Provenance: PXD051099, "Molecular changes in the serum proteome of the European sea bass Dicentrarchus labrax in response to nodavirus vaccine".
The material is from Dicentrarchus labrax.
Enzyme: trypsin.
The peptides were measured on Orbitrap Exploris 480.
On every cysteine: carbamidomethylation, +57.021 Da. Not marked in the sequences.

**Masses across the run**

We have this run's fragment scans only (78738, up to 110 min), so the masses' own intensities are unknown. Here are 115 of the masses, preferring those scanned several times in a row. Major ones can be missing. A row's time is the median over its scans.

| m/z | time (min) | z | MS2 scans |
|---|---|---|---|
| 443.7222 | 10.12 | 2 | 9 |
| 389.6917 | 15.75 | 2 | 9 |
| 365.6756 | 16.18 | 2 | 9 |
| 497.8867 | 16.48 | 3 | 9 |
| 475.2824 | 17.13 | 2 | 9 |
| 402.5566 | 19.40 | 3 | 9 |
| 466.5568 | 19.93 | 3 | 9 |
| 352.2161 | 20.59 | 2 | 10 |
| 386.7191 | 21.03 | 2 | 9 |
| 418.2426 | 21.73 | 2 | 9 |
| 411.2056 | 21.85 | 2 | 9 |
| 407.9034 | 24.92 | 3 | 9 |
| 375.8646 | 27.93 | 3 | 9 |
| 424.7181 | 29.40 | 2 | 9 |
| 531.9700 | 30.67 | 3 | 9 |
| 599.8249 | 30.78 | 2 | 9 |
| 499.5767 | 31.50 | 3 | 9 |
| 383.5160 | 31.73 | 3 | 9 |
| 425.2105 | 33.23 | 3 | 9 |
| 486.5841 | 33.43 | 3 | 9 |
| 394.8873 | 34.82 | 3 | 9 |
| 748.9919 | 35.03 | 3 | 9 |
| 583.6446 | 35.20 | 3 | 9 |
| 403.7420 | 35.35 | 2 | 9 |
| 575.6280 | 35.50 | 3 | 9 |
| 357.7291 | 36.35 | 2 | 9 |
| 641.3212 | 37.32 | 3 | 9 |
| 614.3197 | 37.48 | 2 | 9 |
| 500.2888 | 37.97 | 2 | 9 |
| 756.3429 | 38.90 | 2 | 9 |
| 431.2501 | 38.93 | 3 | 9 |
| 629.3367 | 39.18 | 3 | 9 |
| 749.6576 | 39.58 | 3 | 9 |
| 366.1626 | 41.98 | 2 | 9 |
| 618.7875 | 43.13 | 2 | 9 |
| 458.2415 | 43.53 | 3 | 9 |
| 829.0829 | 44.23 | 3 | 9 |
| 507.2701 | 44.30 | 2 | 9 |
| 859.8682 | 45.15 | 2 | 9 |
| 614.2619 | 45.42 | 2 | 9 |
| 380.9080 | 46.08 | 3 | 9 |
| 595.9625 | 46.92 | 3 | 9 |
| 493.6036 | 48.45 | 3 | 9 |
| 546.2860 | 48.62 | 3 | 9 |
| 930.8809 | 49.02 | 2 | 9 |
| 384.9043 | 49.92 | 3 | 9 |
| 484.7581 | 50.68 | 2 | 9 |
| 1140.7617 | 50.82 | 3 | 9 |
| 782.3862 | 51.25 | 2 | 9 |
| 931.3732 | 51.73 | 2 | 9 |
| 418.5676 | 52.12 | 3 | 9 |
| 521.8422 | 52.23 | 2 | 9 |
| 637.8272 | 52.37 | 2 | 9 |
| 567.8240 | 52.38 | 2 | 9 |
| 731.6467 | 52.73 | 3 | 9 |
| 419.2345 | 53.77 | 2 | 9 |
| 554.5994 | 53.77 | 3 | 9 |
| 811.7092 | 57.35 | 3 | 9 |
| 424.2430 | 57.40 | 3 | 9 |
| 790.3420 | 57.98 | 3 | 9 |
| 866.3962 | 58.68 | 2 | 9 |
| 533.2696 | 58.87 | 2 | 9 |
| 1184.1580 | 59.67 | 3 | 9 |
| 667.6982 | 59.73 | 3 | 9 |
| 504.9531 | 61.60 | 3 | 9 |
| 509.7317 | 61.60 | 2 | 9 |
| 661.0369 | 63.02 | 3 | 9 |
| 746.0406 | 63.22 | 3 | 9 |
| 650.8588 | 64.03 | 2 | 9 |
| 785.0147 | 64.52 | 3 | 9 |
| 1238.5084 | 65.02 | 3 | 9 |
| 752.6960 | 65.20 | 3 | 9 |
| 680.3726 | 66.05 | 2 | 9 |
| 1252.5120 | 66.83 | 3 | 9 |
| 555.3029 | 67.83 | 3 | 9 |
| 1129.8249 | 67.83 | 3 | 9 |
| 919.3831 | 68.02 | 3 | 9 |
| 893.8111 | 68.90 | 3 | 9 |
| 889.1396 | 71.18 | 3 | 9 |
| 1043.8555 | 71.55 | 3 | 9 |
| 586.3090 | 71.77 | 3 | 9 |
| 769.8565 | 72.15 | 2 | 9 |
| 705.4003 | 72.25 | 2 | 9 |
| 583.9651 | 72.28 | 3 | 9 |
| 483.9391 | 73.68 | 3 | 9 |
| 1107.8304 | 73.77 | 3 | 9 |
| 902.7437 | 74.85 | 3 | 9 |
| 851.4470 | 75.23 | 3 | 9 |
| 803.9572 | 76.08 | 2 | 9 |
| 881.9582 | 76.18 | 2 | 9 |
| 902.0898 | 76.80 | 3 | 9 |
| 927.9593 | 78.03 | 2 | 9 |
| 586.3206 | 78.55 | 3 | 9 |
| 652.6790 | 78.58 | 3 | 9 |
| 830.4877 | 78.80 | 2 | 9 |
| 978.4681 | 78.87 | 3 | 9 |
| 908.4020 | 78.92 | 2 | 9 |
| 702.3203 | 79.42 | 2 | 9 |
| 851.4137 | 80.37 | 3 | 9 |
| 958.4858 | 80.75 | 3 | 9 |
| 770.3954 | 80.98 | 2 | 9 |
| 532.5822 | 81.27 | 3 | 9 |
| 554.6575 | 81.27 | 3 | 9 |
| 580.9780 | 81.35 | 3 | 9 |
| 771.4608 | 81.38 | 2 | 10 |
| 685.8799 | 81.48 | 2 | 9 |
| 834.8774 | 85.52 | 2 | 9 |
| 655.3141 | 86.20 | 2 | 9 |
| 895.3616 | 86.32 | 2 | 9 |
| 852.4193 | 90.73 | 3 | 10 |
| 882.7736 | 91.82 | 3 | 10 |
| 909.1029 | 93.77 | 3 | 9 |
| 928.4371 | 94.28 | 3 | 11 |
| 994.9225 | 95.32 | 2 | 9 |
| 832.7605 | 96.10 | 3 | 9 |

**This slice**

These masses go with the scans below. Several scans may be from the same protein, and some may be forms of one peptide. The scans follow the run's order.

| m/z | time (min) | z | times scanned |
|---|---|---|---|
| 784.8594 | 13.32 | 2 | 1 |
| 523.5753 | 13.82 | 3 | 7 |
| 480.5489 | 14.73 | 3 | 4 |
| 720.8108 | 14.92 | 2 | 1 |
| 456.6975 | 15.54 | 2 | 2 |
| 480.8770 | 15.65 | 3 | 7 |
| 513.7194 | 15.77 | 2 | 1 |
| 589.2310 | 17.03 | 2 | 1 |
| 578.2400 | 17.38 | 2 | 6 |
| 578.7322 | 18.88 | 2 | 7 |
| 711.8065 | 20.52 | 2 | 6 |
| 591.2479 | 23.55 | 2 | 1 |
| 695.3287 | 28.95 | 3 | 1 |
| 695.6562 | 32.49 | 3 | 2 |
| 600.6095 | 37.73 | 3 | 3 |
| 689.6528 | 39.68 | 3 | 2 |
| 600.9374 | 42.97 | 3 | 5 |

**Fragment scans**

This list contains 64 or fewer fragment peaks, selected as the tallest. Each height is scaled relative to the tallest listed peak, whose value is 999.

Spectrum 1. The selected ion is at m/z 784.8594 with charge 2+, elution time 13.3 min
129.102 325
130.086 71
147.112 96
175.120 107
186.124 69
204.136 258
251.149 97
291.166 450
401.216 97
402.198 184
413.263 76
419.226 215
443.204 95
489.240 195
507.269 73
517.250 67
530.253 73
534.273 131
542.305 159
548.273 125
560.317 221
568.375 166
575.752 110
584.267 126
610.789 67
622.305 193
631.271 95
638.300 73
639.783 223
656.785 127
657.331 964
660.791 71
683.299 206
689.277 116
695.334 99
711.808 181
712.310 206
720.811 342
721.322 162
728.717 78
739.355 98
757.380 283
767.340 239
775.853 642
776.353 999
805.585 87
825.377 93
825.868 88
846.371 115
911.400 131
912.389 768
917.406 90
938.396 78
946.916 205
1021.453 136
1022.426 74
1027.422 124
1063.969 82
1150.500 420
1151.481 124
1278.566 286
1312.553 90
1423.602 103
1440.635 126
Best match: KQREN(+0.98)GCFEQSGK, high, 99%
From: Alpha-2-macroglobulin (LOC127362165, A0A8P4G730)
Peak labels:
y1-18	129.102
y1-17	130.086
y1	147.112
y2-18	186.124
y2	204.136
y3	291.166
y4-18	401.216
y4-17	402.198
b3	413.263
y4	419.226
y5-18	530.253
b4	542.305
y5	548.273
b9^2	575.752
b10-17^2	631.271
b10^2	639.783
y11^2	656.785
b5	657.331
b11^2	683.299
y6	695.334
b12^2	711.808
y12-17^2	712.310
y12^2	720.811
prec-18^2	775.853
prec-17^2	776.353
y8	912.389
b8	1021.453
y9	1027.422
b9	1150.500
b10	1278.566
y11	1312.553
y12-17	1423.602
y12	1440.635

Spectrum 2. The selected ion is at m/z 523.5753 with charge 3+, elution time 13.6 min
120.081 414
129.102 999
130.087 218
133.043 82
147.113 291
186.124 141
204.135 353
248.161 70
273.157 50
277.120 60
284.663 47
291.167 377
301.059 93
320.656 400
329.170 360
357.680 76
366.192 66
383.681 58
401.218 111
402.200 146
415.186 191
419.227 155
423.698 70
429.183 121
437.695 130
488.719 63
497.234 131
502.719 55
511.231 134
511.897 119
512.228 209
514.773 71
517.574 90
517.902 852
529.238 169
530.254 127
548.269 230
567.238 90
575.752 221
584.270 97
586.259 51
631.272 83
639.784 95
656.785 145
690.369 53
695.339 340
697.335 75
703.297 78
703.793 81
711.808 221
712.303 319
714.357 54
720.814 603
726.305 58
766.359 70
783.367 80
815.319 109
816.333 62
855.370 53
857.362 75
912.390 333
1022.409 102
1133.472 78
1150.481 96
Same neutral mass as scan 1, at another charge and at about the same time. Shared peaks include that scan's y2, y3, y4, y5, y6, y8, y11^2 and y12^2.
Best match: KQREN(+0.98)GCFEQSGK, fairly high, 85%; alternatively KQ(+0.98)RENGCFEQSGK, very low, 5%
From: Alpha-2-macroglobulin (LOC127362165, A0A8P4G730)
Peak labels (first sequence):
b2-18^2	120.081
y1-18	129.102
y1-17	130.087
immonium C(cam)	133.043
y1	147.113
y2-18	186.124
y2	204.135
y3-18	273.157
internal-FE	277.120
y3	291.167
b5-17^2	320.656
b5^2	329.170
b6^2	357.680
y4-18	401.218
y4-17	402.200
y4	419.227
b7-17^2	429.183
b7^2	437.695
b8-17^2	502.719
b8^2	511.231
prec-18^3	517.574
prec-17^3	517.902
internal-QREN(+0.98)	529.238
y5-18	530.254
y5	548.269
b9-17^2	567.238
b9^2	575.752
b10-17^2	631.272
b10^2	639.784
y11^2	656.785
y6	695.339
b12-17^2	703.297
b12-17^2 iso1	703.793
b12^2	711.808
y12-17^2	712.303
b6	714.357
y12^2	720.814
y7	855.370
b7-17	857.362
y8	912.390
b9-17	1133.472

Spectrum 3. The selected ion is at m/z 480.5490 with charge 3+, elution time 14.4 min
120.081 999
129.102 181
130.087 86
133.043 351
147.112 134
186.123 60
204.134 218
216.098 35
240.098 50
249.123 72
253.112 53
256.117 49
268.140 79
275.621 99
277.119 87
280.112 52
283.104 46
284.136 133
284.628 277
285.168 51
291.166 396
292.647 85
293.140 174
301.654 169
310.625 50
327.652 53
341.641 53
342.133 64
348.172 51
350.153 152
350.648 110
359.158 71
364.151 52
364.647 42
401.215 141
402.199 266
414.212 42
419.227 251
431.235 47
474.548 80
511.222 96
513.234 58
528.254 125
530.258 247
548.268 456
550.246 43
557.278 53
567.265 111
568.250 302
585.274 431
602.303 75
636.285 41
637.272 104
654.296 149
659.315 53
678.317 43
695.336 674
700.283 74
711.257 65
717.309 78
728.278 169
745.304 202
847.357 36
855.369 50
Compared with scan 2, the neutral mass is about 129.08 Da lighter. The peaks in common include scan 2's y1, y2, y3, y4, y5, y6 and y7. Shifted by that mass, divided by the ion's charge: that scan's b6 to 585.274 (b5 here), b6^2 to 293.140 (b5^2 here).
Best match: QRENGCFEQSGK, high, 99%
From: Alpha-2-macroglobulin (LOC127362165, A0A8P4G730)
Peak labels:
immonium F	120.081
y1-18	129.102
y1-17	130.087
immonium C(cam)	133.043
y1	147.112
y2-18	186.123
y2	204.134
internal-QS	216.098
internal-FE-28	249.123
b4-17^2	256.117
b2-17	268.140
internal-FE	277.119
b5-18^2	284.136
b5-17^2	284.628
b2	285.168
y3	291.166
b5^2	293.140
y6^2	348.172
b6-18^2	364.151
b6-17^2	364.647
y4-18	401.215
y4-17	402.199
b3	414.212
y4	419.227
prec-18^3	474.548
b4-17	511.222
b4	528.254
y5-18	530.258
y5	548.268
a5	557.278
b5-18	567.265
b5-17	568.250
b5	585.274
y6-17	678.317
y6	695.336
a6	717.309
b6-17	728.278
b6	745.304
y7	855.369

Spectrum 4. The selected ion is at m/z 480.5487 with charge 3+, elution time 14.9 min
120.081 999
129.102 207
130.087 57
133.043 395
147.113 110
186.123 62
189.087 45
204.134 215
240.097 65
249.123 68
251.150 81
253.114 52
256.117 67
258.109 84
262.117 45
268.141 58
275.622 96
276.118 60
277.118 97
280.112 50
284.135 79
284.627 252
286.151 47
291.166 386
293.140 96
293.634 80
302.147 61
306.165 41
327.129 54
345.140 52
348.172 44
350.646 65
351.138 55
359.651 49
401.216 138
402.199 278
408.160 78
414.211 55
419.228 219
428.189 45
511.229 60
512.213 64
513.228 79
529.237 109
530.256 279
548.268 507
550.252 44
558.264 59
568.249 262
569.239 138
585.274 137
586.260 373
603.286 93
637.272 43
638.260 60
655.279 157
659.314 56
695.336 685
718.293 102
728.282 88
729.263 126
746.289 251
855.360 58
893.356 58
Same precursor as scan 3 and at about the same time. Shared peaks include that scan's y1, y2, y3, y4, y5, y6, y6^2 and y7.
Best match: QRENGCFEQSGK, high, 99%
From: Alpha-2-macroglobulin (LOC127362165, A0A8P4G730)
Peak labels:
immonium F	120.081
y1-18	129.102
y1-17	130.087
immonium C(cam)	133.043
y1	147.113
y2-18	186.123
y2	204.134
internal-EQ-18	240.097
internal-FE-28	249.123
b4-17^2	256.117
internal-EQ	258.109
b2-17	268.141
internal-FE	277.118
b5-18^2	284.135
b5-17^2	284.627
internal-RE	286.151
y3	291.166
b5^2	293.140
internal-EQS-18	327.129
internal-EQS	345.140
y6^2	348.172
y4-18	401.216
y4-17	402.199
b3	414.211
y4	419.228
y7^2	428.189
b4-17	511.229
y5-18	530.256
y5	548.268
b5-17	568.249
y10-18^2	569.239
b5	585.274
b11-18^2	638.260
y6	695.336
b6-17	728.282
y7	855.360

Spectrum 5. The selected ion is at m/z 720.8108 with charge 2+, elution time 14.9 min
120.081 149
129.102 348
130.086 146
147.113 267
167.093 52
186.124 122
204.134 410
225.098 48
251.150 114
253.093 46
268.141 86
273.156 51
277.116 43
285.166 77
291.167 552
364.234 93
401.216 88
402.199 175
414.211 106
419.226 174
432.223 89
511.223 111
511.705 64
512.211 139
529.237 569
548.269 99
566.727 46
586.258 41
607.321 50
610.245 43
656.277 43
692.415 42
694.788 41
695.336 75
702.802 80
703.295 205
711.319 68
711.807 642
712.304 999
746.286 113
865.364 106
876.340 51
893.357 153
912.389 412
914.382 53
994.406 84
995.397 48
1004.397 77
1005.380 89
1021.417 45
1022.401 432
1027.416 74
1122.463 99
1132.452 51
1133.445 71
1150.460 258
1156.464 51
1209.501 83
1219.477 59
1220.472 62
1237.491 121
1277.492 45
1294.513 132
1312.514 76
Compared with scan 3, the neutral mass is about 0.98 Da heavier. The peaks in common include that scan's b2, b3, y1, y2, y3, y4, y5 and y6. Moved by the same mass: that scan's b4 to 529.237, b5 to 586.258, b6 to 746.286.
Best match: QREN(+0.98)GCFEQSGK, high, 99%
From: Alpha-2-macroglobulin (LOC127362165, A0A8P4G730)
Peak labels:
immonium F	120.081
y1-18	129.102
y1-17	130.086
y1	147.113
y2-18	186.124
y2	204.134
b2-17	268.141
y3-18	273.156
b2	285.166
y3	291.167
y4-18	401.216
y4-17	402.199
b3	414.211
y4	419.226
b4-18	511.223
b8^2	511.705
b4-17	512.211
b4	529.237
y5	548.269
b9-18^2	566.727
b5	586.258
b10-18^2	610.245
y6	695.336
prec-18^2	711.807
prec-17^2	712.304
b6	746.286
a7	865.364
b7-17	876.340
b7	893.357
y8	912.389
a8	994.406
b8-18	1004.397
b8-17	1005.380
b8	1022.401
y9	1027.416
a9	1122.463
b9-18	1132.452
b9-18 iso1	1133.445
b9	1150.460
y10	1156.464
a10	1209.501
b10-18	1219.477
b10-17	1220.472
b10	1237.491
b11-17	1277.492
b11	1294.513

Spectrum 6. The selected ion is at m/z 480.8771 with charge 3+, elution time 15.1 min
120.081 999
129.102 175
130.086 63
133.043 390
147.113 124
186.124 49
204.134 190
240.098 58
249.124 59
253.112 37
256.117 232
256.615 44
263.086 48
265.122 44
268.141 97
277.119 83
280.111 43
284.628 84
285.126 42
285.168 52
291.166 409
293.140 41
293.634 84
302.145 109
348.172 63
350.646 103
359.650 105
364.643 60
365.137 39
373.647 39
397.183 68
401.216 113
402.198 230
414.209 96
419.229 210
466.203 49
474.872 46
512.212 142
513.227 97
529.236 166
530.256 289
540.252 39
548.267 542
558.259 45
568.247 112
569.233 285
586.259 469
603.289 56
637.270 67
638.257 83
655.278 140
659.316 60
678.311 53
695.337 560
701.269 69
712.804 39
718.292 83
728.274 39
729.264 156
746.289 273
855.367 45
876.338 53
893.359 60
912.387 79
The same neutral mass as scan 5, at another charge and at about the same time. The peaks in common include scan 5's b7, y1, y2, y3, y4, y5, y6 and y8.
Best match: QREN(+0.98)GCFEQSGK, high, 98%
From: Alpha-2-macroglobulin (LOC127362165, A0A8P4G730)
Peak labels:
immonium F	120.081
y1-18	129.102
y1-17	130.086
immonium C(cam)	133.043
y1	147.113
y2-18	186.124
y2	204.134
internal-FE-28	249.124
b4-18^2	256.117
b4^2	265.122
b2-17	268.141
internal-FE	277.119
b5-18^2	284.628
b2	285.168
y3	291.166
b5^2	293.634
y6^2	348.172
b6-18^2	364.643
b6-17^2	365.137
b6^2	373.647
b3-17	397.183
y4-18	401.216
y4-17	402.198
b3	414.209
y4	419.229
prec-18^3	474.872
b4-17	512.212
b4	529.236
y5-18	530.256
y5	548.267
b5-18	568.247
b5-17	569.233
b5	586.259
y6-17	678.311
y6	695.337
a6	718.292
b6-18	728.274
b6-17	729.264
b6	746.289
y7	855.367
b7-17	876.338
b7	893.359
y8	912.387

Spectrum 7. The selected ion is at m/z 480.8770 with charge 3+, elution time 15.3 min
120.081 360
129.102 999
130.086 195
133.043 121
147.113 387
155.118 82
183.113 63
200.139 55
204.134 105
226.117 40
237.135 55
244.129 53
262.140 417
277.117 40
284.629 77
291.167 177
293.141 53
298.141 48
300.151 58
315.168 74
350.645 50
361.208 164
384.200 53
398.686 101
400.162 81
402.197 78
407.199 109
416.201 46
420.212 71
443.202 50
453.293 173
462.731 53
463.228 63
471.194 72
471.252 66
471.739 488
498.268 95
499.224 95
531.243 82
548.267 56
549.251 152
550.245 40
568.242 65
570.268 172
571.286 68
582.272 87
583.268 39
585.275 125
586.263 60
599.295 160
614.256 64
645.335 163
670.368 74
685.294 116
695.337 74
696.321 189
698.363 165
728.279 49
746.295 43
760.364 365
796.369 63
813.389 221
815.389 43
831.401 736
Same precursor as scan 6 and at about the same time. A modification may sit on another residue here, which would move the fragments between the two sites. The peaks in common include that scan's y1, y2 and y3.
Best match: QRENGCFEQ(+0.98)SGK, high, 98%
From: Alpha-2-macroglobulin (LOC127362165, A0A8P4G730)
Peak labels:
immonium F	120.081
y1-18	129.102
y1-17	130.086
immonium C(cam)	133.043
y1	147.113
y2	204.134
b5-17^2	284.629
y3	291.167
b5^2	293.141
y4-18	402.197
y4	420.212
y5-18	531.243
y5	549.251
b5-17	568.242
b5	585.275
y6	696.321
b6-17	728.279

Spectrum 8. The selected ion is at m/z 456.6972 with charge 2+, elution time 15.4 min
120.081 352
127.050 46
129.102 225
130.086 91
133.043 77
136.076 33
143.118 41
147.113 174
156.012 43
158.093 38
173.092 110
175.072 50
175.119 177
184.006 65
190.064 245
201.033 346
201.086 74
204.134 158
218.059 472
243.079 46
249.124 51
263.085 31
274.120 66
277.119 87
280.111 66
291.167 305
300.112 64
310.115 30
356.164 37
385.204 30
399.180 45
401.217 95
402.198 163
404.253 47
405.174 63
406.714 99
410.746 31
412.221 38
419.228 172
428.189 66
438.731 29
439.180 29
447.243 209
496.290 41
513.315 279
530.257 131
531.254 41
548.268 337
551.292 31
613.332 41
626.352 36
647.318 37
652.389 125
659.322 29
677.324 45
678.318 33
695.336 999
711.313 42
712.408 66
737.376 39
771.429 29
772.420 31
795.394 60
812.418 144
Against scan 4, the neutral mass is about 527.24 Da lighter. Recurring here: that scan's y1, y2, y3, y4, y5, y6 and y7^2.
Best match: GCFEQSGK, high, 99%
From: Alpha-2-macroglobulin (LOC127362165, A0A8P4G730)
Peak labels:
immonium F	120.081
y1-18	129.102
y1-17	130.086
immonium C(cam)	133.043
y1	147.113
a2	190.064
y2	204.134
b2	218.059
internal-FE-28	249.124
internal-FE	277.119
y3	291.167
y4-18	401.217
y4-17	402.198
internal-FEQ	405.174
y4	419.228
y7^2	428.189
y5-18	530.257
y5	548.268
y6-18	677.324
y6	695.336

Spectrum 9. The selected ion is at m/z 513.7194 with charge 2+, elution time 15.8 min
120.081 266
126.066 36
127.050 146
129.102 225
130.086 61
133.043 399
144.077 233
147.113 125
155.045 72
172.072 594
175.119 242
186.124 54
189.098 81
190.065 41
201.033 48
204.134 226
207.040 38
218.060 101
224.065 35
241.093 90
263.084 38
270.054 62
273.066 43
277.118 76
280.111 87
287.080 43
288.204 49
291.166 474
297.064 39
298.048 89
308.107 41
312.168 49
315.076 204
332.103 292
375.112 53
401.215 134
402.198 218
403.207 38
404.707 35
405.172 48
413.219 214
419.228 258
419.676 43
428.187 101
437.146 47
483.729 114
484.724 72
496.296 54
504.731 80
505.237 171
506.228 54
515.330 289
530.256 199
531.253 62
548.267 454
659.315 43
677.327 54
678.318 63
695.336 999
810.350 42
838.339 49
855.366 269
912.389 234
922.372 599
Compared with scan 8, the neutral mass is about 114.04 Da heavier. Recurring here: that scan's y1, y2, y3, y4, y5, y6 and y7^2. Shifted by that mass: that scan's b2 to 332.103 (b3 here).
Best match: NGCFEQSGK, high, 99%
From: Alpha-2-macroglobulin (LOC127362165, A0A8P4G730)
Peak labels:
immonium F	120.081
y1-18	129.102
y1-17	130.086
immonium C(cam)	133.043
a2	144.077
y1	147.113
b2-17	155.045
b2	172.072
y2-18	186.124
internal-GC-28	190.065
y2	204.134
internal-GC	218.060
internal-FE	277.118
internal-CF-28	280.111
y3	291.166
internal-CF	308.107
b3-17	315.076
b3	332.103
y4-18	401.215
y4-17	402.198
y4	419.228
y7-17^2	419.676
y7^2	428.187
internal-CFE	437.146
y5-18	530.256
y5	548.267
y6-18	677.327
y6	695.336
y7-17	838.339
y7	855.366
y8	912.389

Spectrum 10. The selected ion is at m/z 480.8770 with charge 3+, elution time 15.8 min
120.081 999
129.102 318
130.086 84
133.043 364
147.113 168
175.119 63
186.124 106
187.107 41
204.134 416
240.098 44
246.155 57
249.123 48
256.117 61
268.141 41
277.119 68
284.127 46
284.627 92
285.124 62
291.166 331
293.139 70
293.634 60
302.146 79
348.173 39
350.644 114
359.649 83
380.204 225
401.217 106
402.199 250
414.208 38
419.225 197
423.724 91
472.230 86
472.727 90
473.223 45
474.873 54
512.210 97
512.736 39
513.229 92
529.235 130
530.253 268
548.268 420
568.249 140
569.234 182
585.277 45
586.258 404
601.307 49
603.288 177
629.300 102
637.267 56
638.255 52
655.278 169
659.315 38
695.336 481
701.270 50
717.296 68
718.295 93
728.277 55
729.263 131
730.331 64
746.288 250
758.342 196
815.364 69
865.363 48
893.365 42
Same precursor as scan 7. A modification may sit on another residue here, which would move the fragments between the two sites. Recurring here: that scan's y1, y2 and y3.
Best match: QREN(+0.98)GCFEQSGK, fairly high, 95%
From: Alpha-2-macroglobulin (LOC127362165, A0A8P4G730)
Peak labels:
immonium F	120.081
y1-18	129.102
y1-17	130.086
immonium C(cam)	133.043
y1	147.113
y2-18	186.124
y2-17	187.107
y2	204.134
internal-FE-28	249.123
b4-18^2	256.117
b2-17	268.141
internal-FE	277.119
b5-18^2	284.627
y3	291.166
b5^2	293.634
y6^2	348.173
y4-18	401.217
y4-17	402.199
b3	414.208
y4	419.225
prec-18^3	474.873
b4-17	512.210
b4	529.235
y5-18	530.253
y5	548.268
b5-18	568.249
b5-17	569.234
b5	586.258
y6	695.336
a6	718.295
b6-18	728.277
b6-17	729.263
b6	746.288
a7	865.363
b7	893.365

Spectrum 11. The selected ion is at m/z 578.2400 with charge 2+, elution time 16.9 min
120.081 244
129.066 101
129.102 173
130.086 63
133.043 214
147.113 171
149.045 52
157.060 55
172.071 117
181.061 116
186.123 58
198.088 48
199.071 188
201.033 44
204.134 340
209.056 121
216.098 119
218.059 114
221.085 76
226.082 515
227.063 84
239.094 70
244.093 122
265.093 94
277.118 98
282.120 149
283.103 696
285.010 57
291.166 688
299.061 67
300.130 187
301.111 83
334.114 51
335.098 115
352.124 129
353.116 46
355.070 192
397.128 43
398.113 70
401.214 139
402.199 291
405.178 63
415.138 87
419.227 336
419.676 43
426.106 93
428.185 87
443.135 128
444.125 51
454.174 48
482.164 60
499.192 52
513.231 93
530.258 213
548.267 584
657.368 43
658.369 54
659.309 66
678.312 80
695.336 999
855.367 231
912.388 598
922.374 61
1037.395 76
Compared with scan 9, the neutral mass is about 129.04 Da heavier. The peaks in common include that scan's y2, y3, y4, y5, y6, y7, y7^2 and y8. Moved by the same mass: scan 9's b2 to 301.111 (b3 here).
Best match: ENGCFEQSGK, high, 99%
From: Alpha-2-macroglobulin (LOC127362165, A0A8P4G730)
Peak labels:
immonium F	120.081
y1-18	129.102
y1-17	130.086
immonium C(cam)	133.043
y1	147.113
internal-NG	172.071
y2-18	186.123
y2	204.134
a2	216.098
internal-GC	218.059
b2-18	226.082
b2-17	227.063
b2	244.093
internal-FE	277.118
b3-18	283.103
y3	291.166
b3	301.111
y4-18	401.214
y4-17	402.199
internal-FEQ	405.178
y4	419.227
y7-17^2	419.676
y7^2	428.185
b4-18	443.135
y5-18	530.258
y5	548.267
y6-17	678.312
y6	695.336
y7	855.367
y8	912.388

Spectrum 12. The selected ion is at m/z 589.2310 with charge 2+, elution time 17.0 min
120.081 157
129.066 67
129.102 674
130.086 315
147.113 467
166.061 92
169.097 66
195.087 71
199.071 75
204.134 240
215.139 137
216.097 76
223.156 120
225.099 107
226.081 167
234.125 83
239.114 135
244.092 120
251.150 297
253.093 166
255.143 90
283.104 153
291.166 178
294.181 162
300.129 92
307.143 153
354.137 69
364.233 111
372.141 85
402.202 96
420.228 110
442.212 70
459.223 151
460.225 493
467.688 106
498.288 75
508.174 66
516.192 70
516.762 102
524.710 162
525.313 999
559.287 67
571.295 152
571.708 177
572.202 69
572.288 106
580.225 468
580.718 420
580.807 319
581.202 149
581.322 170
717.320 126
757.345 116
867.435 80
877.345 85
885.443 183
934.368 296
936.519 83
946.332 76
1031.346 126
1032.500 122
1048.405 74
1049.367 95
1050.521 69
Relative to scan 11, the neutral mass is about 21.98 Da heavier. Recurring here: that scan's b2, y1, y2 and y3. Shifted by that mass: scan 11's y6 to 717.320, y7 to 877.345, y8 to 934.368.
Best match: ENGCFEQSGK and a sodium ion in place of a proton (+21.982 Da), position not fixed by the fragments, fairly high, 90%
From: Alpha-2-macroglobulin (LOC127362165, A0A8P4G730)
Peak labels:
immonium F	120.081
y1-18	129.102
y1-17	130.086
y1	147.113
y2	204.134
a2	216.097
b2-18	226.081
b2	244.092
b3-18	283.104
y3	291.166
y4-17	402.202
y8^2	467.688
y9-17^2	516.192
y9^2	524.710
prec-18^2	580.225
prec-17^2	580.718
y6	717.320
y7	877.345
y8	934.368
b9	1031.346
y9	1048.405

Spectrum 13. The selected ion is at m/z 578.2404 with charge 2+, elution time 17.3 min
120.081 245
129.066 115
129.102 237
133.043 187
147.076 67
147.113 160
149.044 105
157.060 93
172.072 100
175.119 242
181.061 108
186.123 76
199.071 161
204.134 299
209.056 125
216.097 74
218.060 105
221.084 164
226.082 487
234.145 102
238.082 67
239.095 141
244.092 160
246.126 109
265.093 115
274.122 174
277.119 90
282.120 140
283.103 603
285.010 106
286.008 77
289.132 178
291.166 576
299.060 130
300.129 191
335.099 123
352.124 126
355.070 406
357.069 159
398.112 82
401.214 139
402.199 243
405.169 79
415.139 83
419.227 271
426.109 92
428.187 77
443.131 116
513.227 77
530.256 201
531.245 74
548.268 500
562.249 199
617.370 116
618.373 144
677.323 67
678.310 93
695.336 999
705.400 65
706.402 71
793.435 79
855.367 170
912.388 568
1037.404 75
The same precursor as scan 11 and at about the same time. Shared peaks include scan 11's y2, y3, y4, y5, y6, y7, y7^2 and y8.
Best match: ENGCFEQSGK, high, 99%
From: Alpha-2-macroglobulin (LOC127362165, A0A8P4G730)
Peak labels:
immonium F	120.081
y1-18	129.102
immonium C(cam)	133.043
y1	147.113
internal-NG	172.072
y2-18	186.123
y2	204.134
a2	216.097
internal-GC	218.060
b2-18	226.082
b2	244.092
internal-FE	277.119
b3-18	283.103
y3	291.166
y4-18	401.214
y4-17	402.199
y4	419.227
y7^2	428.187
b4-18	443.131
y5-18	530.256
y5-17	531.245
y5	548.268
y6-18	677.323
y6-17	678.310
y6	695.336
y7	855.367
y8	912.388

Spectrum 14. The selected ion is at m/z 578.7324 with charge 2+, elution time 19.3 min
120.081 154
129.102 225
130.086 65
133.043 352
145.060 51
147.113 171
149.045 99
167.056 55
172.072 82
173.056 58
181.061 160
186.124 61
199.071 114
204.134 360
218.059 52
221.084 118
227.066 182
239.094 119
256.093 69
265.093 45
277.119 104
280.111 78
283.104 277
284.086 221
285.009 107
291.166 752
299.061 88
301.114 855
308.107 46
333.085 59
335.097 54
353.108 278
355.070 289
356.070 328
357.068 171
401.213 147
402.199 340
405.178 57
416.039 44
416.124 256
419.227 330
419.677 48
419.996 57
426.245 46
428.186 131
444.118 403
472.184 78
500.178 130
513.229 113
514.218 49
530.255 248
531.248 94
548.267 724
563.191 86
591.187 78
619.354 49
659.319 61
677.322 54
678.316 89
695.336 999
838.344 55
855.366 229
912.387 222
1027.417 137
Against scan 13, the neutral mass is about 0.98 Da heavier. The peaks in common include that scan's y2, y3, y4, y5, y6, y7, y7^2 and y8.
Best match: EN(+0.98)GCFEQSGK, high, 99%
From: Alpha-2-macroglobulin (LOC127362165, A0A8P4G730)
Peak labels:
immonium F	120.081
y1-18	129.102
y1-17	130.086
immonium C(cam)	133.043
internal-SG	145.060
y1	147.113
internal-N(+0.98)G	173.056
y2-18	186.124
y2	204.134
internal-GC	218.059
b2-18	227.066
internal-FE	277.119
internal-CF-28	280.111
b3-18	284.086
y3	291.166
internal-CF	308.107
internal-N(+0.98)GC	333.085
y4-18	401.213
y4-17	402.199
internal-FEQ	405.178
y4	419.227
y7-17^2	419.677
y7^2	428.186
b4-18	444.118
y5-18	530.255
y5	548.267
b5-18	591.187
y6-18	677.322
y6-17	678.316
y6	695.336
y7-17	838.344
y7	855.366
y8	912.387
y9	1027.417

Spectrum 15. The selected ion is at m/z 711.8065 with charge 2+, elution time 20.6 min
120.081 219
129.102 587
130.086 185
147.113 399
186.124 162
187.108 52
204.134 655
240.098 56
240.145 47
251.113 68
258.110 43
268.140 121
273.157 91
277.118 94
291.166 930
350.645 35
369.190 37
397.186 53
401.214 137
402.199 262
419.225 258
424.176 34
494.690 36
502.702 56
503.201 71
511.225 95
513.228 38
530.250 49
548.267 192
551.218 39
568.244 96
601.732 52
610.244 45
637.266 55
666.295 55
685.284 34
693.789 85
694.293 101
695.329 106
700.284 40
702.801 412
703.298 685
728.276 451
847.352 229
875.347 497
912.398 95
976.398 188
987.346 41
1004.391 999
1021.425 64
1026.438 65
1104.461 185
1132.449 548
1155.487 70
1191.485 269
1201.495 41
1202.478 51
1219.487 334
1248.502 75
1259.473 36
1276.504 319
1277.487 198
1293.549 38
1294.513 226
Against scan 4, this peptide measures about 17.03 Da lighter. The peaks in common include that scan's y1, y2, y3, y4, y5 and y6. Moved by the same mass: that scan's b3 to 397.186, b5 to 568.244.
Best match: (-17.03)-QRENGCFEQSGK, high, 99%
From: Alpha-2-macroglobulin (LOC127362165, A0A8P4G730)
Peak labels:
immonium F	120.081
y1-18	129.102
y1-17	130.086
y1	147.113
y2-18	186.124
y2-17	187.108
y2	204.134
internal-EQ-18	240.098
a2	240.145
b2-17	251.113
internal-EQ	258.110
b2	268.140
y3-18	273.157
internal-FE	277.118
y3	291.166
a3	369.190
b3	397.186
y4-18	401.214
y4-17	402.199
y4	419.225
b8^2	502.702
b4	511.225
y5-18	530.250
y5	548.267
b5-17	551.218
b5	568.244
b10-17^2	601.732
b10^2	610.244
y6	695.329
a6	700.284
prec-18^2	702.801
prec-17^2	703.298
b6	728.276
a7	847.352
b7	875.347
y8	912.398
a8	976.398
b8-17	987.346
b8	1004.391
y9	1026.438
a9	1104.461
b9	1132.449
y10	1155.487
a10	1191.485
b10	1219.487
a11	1248.502
b11-17	1259.473
b11	1276.504
y11-18	1293.549

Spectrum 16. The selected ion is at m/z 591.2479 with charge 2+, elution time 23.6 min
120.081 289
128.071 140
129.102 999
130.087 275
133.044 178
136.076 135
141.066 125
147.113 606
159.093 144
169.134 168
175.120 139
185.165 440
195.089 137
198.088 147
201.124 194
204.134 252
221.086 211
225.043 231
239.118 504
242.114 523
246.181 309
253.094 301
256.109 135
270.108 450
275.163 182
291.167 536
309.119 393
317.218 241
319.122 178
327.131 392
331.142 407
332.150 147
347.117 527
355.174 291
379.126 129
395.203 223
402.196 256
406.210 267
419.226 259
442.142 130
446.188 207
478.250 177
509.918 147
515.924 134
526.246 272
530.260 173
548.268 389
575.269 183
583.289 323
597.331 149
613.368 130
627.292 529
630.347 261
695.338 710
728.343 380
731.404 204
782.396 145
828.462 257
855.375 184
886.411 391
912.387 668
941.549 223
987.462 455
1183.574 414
Relative to scan 13, the neutral mass is about 26.01 Da heavier. The peaks in common include scan 13's y1, y2, y3, y4, y5, y6, y7 and y8. Shifted by that mass: scan 13's b2 to 270.108.
Best match: (+26.02)-ENGCFEQSGK, fairly high, 90%
From: Alpha-2-macroglobulin (LOC127362165, A0A8P4G730)
Peak labels:
immonium F	120.081
a1	128.071
y1-18	129.102
y1-17	130.087
immonium C(cam)	133.044
y1	147.113
y2	204.134
a2	242.114
b2	270.108
y3	291.167
b3-18	309.119
b3	327.131
y4-17	402.196
y4	419.226
y5-18	530.260
y5	548.268
y6	695.338
y7	855.375
y8	912.387

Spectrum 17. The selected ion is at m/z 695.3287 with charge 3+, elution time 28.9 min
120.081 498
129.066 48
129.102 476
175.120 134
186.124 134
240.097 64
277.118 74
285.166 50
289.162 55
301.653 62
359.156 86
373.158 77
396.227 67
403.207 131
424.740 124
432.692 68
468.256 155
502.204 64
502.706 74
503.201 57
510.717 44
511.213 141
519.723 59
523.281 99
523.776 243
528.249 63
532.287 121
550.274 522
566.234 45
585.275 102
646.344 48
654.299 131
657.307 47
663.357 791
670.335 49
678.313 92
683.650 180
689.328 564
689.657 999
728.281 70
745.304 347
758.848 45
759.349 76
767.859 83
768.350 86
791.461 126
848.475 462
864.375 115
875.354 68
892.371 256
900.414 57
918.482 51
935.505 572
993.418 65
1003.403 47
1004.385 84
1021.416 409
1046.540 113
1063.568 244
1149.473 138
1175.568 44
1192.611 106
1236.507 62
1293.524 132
Against scan 3, this peptide measures about 644.34 Da heavier. The peaks in common include that scan's b2, b4, b5 and b6. Shifted by that mass: that scan's y1 to 791.461 (y6 here), y2 to 848.475 (y7 here), y3 to 935.505 (y8 here), y4 to 1063.568 (y9 here), y5 to 1192.611 (y10 here).
Best match: QRENGCFEQSGKLFNNR, high, 99%
From: Alpha-2-macroglobulin (LOC127362165, A0A8P4G730)
Peak labels:
immonium F	120.081
y1	175.120
internal-GK	186.124
internal-FE	277.118
b2	285.166
y2	289.162
b6^2	373.158
y6^2	396.227
y3	403.207
y7^2	424.740
y8^2	468.256
b8-18^2	502.204
b8-17^2	502.706
b8^2	511.213
y9-18^2	523.281
y9-17^2	523.776
b4	528.249
y9^2	532.287
y4	550.274
b9-18^2	566.234
b5	585.275
y5	663.357
y11^2	670.335
prec-18^3	689.328
prec-17^3	689.657
b6-17	728.281
b6	745.304
b13-18^2	758.848
b13-17^2	759.349
b13^2	767.859
y6	791.461
y7	848.475
a7	864.375
b7-17	875.354
b7	892.371
y15^2	900.414
y8-17	918.482
y8	935.505
a8	993.418
b8-18	1003.403
b8-17	1004.385
b8	1021.416
y9-17	1046.540
y9	1063.568
b9	1149.473
y10-17	1175.568
y10	1192.611
b10	1236.507
b11	1293.524

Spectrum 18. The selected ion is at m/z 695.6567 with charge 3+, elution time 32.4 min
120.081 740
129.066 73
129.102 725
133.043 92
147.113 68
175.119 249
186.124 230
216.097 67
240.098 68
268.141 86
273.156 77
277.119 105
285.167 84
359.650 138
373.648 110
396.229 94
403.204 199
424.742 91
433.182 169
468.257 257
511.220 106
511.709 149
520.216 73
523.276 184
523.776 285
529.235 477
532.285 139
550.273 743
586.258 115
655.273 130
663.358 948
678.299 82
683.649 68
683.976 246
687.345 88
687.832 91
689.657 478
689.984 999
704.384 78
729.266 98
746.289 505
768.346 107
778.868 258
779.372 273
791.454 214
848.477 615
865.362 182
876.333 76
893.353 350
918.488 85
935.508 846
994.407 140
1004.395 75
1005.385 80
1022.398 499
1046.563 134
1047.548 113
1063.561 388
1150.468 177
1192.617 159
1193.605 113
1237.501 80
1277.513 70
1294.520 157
Relative to scan 17, this peptide measures about 0.98 Da heavier. The peaks in common include scan 17's y6^2, y7, y7^2, y8, y8^2, y9, y9^2 and y10. Moved by the same mass, divided by the ion's charge: scan 17's b4 to 529.235, b5 to 586.258, b6 to 746.289, b6^2 to 373.648, b7 to 893.353.
Best match: QREN(+0.98)GCFEQSGKLFNNR, high, 98%
From: Alpha-2-macroglobulin (LOC127362165, A0A8P4G730)
Peak labels:
immonium F	120.081
immonium C(cam)	133.043
y1	175.119
internal-GK	186.124
internal-QS	216.097
b2-17	268.141
internal-SGK	273.156
internal-FE	277.119
b2	285.167
b6^2	373.648
y6^2	396.229
y3	403.204
y7^2	424.742
y8^2	468.257
b4-18	511.220
b8^2	511.709
y9-18^2	523.276
y9-17^2	523.776
b4	529.235
y9^2	532.285
y4	550.273
b5	586.258
y5	663.358
prec-18^3	689.657
prec-17^3	689.984
b6-17	729.266
b6	746.289
b13^2	768.346
y13^2	778.868
y13^2 iso1	779.372
y6	791.454
y7	848.477
a7	865.362
b7-17	876.333
b7	893.353
y8-17	918.488
y8	935.508
a8	994.407
b8-18	1004.395
b8-17	1005.385
b8	1022.398
y9	1063.561
b9	1150.468
y10	1192.617
b10	1237.501
b11	1294.520

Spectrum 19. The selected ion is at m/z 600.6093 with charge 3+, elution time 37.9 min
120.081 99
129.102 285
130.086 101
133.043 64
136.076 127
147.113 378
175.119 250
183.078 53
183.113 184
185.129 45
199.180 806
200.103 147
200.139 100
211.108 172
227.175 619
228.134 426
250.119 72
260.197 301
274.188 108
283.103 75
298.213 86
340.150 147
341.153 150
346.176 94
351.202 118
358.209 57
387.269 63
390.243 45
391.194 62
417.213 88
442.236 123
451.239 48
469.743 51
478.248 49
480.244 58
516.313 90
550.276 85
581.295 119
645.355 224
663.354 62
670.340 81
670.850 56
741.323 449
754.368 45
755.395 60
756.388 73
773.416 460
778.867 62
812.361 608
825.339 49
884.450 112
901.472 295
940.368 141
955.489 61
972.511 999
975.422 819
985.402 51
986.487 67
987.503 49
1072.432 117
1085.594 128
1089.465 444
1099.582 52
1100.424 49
Against scan 17, the neutral mass is about 284.16 Da lighter. Recurring here: scan 17's y1, y4, y5 and y11^2.
Best match: ENGCFEQSGKLFNNR, fairly high, 90%
From: Alpha-2-macroglobulin (LOC127362165, A0A8P4G730)
Peak labels:
immonium F	120.081
immonium C(cam)	133.043
y1	175.119
b3-18	283.103
y4	550.276
y5	663.354
y11^2	670.340
y13^2	778.867
Probable co-eluting peptide: ILAQQEEIVR (2+), giving b2 227.175, y2 274.188, b3 298.213, y3 387.269, y4 516.313, y5 645.355, y6 773.416, y7 901.472, y8 972.511, y9 1085.594

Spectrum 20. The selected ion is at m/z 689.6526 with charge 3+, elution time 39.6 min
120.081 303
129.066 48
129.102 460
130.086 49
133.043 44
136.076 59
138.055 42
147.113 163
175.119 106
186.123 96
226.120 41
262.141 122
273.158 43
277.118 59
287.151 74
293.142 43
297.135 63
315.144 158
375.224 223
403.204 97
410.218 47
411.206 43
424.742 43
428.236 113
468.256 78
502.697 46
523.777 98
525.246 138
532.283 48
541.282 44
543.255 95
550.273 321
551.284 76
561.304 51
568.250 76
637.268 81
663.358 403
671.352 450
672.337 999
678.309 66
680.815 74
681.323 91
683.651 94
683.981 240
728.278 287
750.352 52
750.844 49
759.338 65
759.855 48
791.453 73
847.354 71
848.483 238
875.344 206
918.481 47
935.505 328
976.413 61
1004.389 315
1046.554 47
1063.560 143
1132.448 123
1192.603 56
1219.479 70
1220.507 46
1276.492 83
Compared with scan 17, this peptide measures about 17.03 Da lighter. Recurring here: that scan's y6, y7, y7^2, y8, y8^2, y9, y9^2 and y10. Moved by the same mass, divided by the ion's charge: scan 17's b5 to 568.250, b6 to 728.278, b7 to 875.344, b8 to 1004.389, b8^2 to 502.697.
Best match: (-17.03)-QRENGCFEQSGKLFNNR, high, 99%
From: Alpha-2-macroglobulin (LOC127362165, A0A8P4G730)
Peak labels:
immonium F	120.081
immonium C(cam)	133.043
y1	175.119
internal-GK	186.123
internal-SGK	273.158
internal-FE	277.118
y3	403.204
y7^2	424.742
y8^2	468.256
b8^2	502.697
y9-17^2	523.777
y9^2	532.283
y4	550.273
b5	568.250
y5	663.358
prec-18^3	683.651
prec-17^3	683.981
b6	728.278
y12^2	750.352
b13^2	759.338
y6	791.453
a7	847.354
y7	848.483
b7	875.344
y8-17	918.481
y8	935.505
b8	1004.389
y9	1063.560
b9	1132.448
y10	1192.603
b10	1219.479
b11	1276.492

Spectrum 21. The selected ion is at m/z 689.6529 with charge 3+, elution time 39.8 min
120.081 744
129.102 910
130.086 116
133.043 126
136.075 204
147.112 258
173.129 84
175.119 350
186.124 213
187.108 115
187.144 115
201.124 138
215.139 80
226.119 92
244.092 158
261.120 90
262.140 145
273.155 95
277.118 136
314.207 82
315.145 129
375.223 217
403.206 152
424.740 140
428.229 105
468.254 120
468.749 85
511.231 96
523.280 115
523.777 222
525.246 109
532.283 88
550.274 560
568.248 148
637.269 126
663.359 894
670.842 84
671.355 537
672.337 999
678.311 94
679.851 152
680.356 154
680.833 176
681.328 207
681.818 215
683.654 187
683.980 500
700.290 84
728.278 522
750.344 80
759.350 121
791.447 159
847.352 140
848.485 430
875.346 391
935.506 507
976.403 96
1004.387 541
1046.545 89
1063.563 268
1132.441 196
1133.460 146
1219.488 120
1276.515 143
Same precursor as scan 20 and at about the same time. Shared peaks include that scan's y6, y7, y7^2, y8, y8^2, y9, y9^2 and y12^2.
Best match: (-17.03)-QRENGCFEQSGKLFNNR, high, 99%
From: Alpha-2-macroglobulin (LOC127362165, A0A8P4G730)
Peak labels:
immonium F	120.081
immonium C(cam)	133.043
y1	175.119
internal-GK	186.124
internal-EN	244.092
internal-SGK	273.155
internal-FE	277.118
y3	403.206
y7^2	424.740
y8^2	468.254
b4	511.231
y9-18^2	523.280
y9-17^2	523.777
y9^2	532.283
y4	550.274
b5	568.248
y5	663.359
prec-18^3	683.654
prec-17^3	683.980
b6	728.278
y12^2	750.344
b13^2	759.350
y6	791.447
a7	847.352
y7	848.485
b7	875.346
y8	935.506
b8	1004.387
y9-17	1046.545
y9	1063.563
b9	1132.441
b10	1219.488
b11	1276.515

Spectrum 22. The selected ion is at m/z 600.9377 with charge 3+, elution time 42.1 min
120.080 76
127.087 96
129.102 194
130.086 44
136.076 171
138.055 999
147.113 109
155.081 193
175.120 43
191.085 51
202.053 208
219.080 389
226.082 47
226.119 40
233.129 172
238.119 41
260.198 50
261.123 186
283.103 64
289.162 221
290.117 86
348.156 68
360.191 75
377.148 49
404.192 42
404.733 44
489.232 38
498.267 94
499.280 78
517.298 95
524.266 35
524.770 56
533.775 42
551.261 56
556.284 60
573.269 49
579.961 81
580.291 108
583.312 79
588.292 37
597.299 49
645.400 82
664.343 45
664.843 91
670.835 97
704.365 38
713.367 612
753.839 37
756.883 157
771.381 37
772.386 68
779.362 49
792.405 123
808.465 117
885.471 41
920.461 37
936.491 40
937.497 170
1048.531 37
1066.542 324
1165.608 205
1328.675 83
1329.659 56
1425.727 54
Relative to scan 19, this peptide measures about 0.99 Da heavier. Recurring here: scan 19's y1. Shifted by that mass, divided by the ion's charge: scan 19's y4 to 551.261, y5 to 664.343, y11^2 to 670.835, y13^2 to 779.362.
Best match: ENGCFEQSGKLFN(+0.98)NR, fairly high, 85%
From: Alpha-2-macroglobulin (LOC127362165, A0A8P4G730)
Peak labels:
immonium F	120.080
y1	175.120
b2-18	226.082
b3-18	283.103
y2	289.162
y3	404.192
y9-17^2	524.266
y4	551.261
y10-18^2	588.292
y10^2	597.299
y5	664.343
y11^2	670.835
y13^2	779.362
y8	936.491

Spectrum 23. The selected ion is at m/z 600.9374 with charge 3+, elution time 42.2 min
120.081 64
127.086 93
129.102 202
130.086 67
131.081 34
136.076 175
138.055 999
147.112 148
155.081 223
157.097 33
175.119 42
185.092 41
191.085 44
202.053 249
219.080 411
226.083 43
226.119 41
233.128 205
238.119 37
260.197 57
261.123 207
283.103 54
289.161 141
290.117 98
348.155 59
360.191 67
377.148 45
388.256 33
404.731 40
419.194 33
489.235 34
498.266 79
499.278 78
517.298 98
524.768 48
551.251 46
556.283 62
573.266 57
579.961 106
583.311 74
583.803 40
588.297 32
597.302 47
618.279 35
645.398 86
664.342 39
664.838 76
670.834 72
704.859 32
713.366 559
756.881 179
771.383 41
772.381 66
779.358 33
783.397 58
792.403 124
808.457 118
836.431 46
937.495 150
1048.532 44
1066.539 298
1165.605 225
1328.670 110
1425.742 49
Same precursor as scan 22 and at about the same time. Shared peaks include that scan's y1, y2, y4, y5, y10^2, y11^2 and y13^2.
Best match: ENGCFEQSGKLFN(+0.98)NR, fairly high, 85%
From: Alpha-2-macroglobulin (LOC127362165, A0A8P4G730)
Peak labels:
immonium F	120.081
y1	175.119
b2-18	226.083
b3-18	283.103
y2	289.161
y4	551.251
y10-18^2	588.297
y10^2	597.302
y5	664.342
y11^2	670.834
y13^2	779.358

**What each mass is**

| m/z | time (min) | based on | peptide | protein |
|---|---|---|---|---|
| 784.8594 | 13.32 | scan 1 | KQREN(+0.98)GCFEQSGK | Alpha-2-macroglobulin (A0A8P4G730) |
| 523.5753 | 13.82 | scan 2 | KQREN(+0.98)GCFEQSGK (site uncertain) | Alpha-2-macroglobulin (A0A8P4G730) |
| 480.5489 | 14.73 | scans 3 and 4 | QRENGCFEQSGK | Alpha-2-macroglobulin (A0A8P4G730) |
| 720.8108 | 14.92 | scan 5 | QREN(+0.98)GCFEQSGK | Alpha-2-macroglobulin (A0A8P4G730) |
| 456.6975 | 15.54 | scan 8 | GCFEQSGK | Alpha-2-macroglobulin (A0A8P4G730) |
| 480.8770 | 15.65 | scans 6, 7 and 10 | QREN(+0.98)GCFEQSGK | Alpha-2-macroglobulin (A0A8P4G730) |
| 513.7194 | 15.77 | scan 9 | NGCFEQSGK | Alpha-2-macroglobulin (A0A8P4G730) |
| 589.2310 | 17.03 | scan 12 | ENGCFEQSGK plus a sodium ion in place of a proton (+21.982 Da), site not determined | Alpha-2-macroglobulin (A0A8P4G730) |
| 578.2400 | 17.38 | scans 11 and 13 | ENGCFEQSGK | Alpha-2-macroglobulin (A0A8P4G730) |
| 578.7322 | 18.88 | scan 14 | EN(+0.98)GCFEQSGK | Alpha-2-macroglobulin (A0A8P4G730) |
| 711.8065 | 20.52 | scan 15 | (-17.03)-QRENGCFEQSGK | Alpha-2-macroglobulin (A0A8P4G730) |
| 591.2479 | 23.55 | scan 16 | (+26.02)-ENGCFEQSGK | Alpha-2-macroglobulin (A0A8P4G730) |
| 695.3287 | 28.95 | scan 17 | QRENGCFEQSGKLFNNR | Alpha-2-macroglobulin (A0A8P4G730) |
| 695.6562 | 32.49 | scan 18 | QREN(+0.98)GCFEQSGKLFNNR | Alpha-2-macroglobulin (A0A8P4G730) |
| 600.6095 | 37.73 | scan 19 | ENGCFEQSGKLFNNR | Alpha-2-macroglobulin (A0A8P4G730) |
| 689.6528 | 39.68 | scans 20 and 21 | (-17.03)-QRENGCFEQSGKLFNNR | Alpha-2-macroglobulin (A0A8P4G730) |
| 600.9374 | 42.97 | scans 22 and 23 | ENGCFEQSGKLFN(+0.98)NR | Alpha-2-macroglobulin (A0A8P4G730) |

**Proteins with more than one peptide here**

- Scans 1, 2, 3, 4, 5, 6, 7, 8, 9, 10, 11, 12, 13, 14, 15, 16, 17, 18, 19, 20, 21, 22 and 23: 7 peptides of Alpha-2-macroglobulin (LOC127362165, A0A8P4G730). These scans cover residues 1083-1100 of its 1460 residues.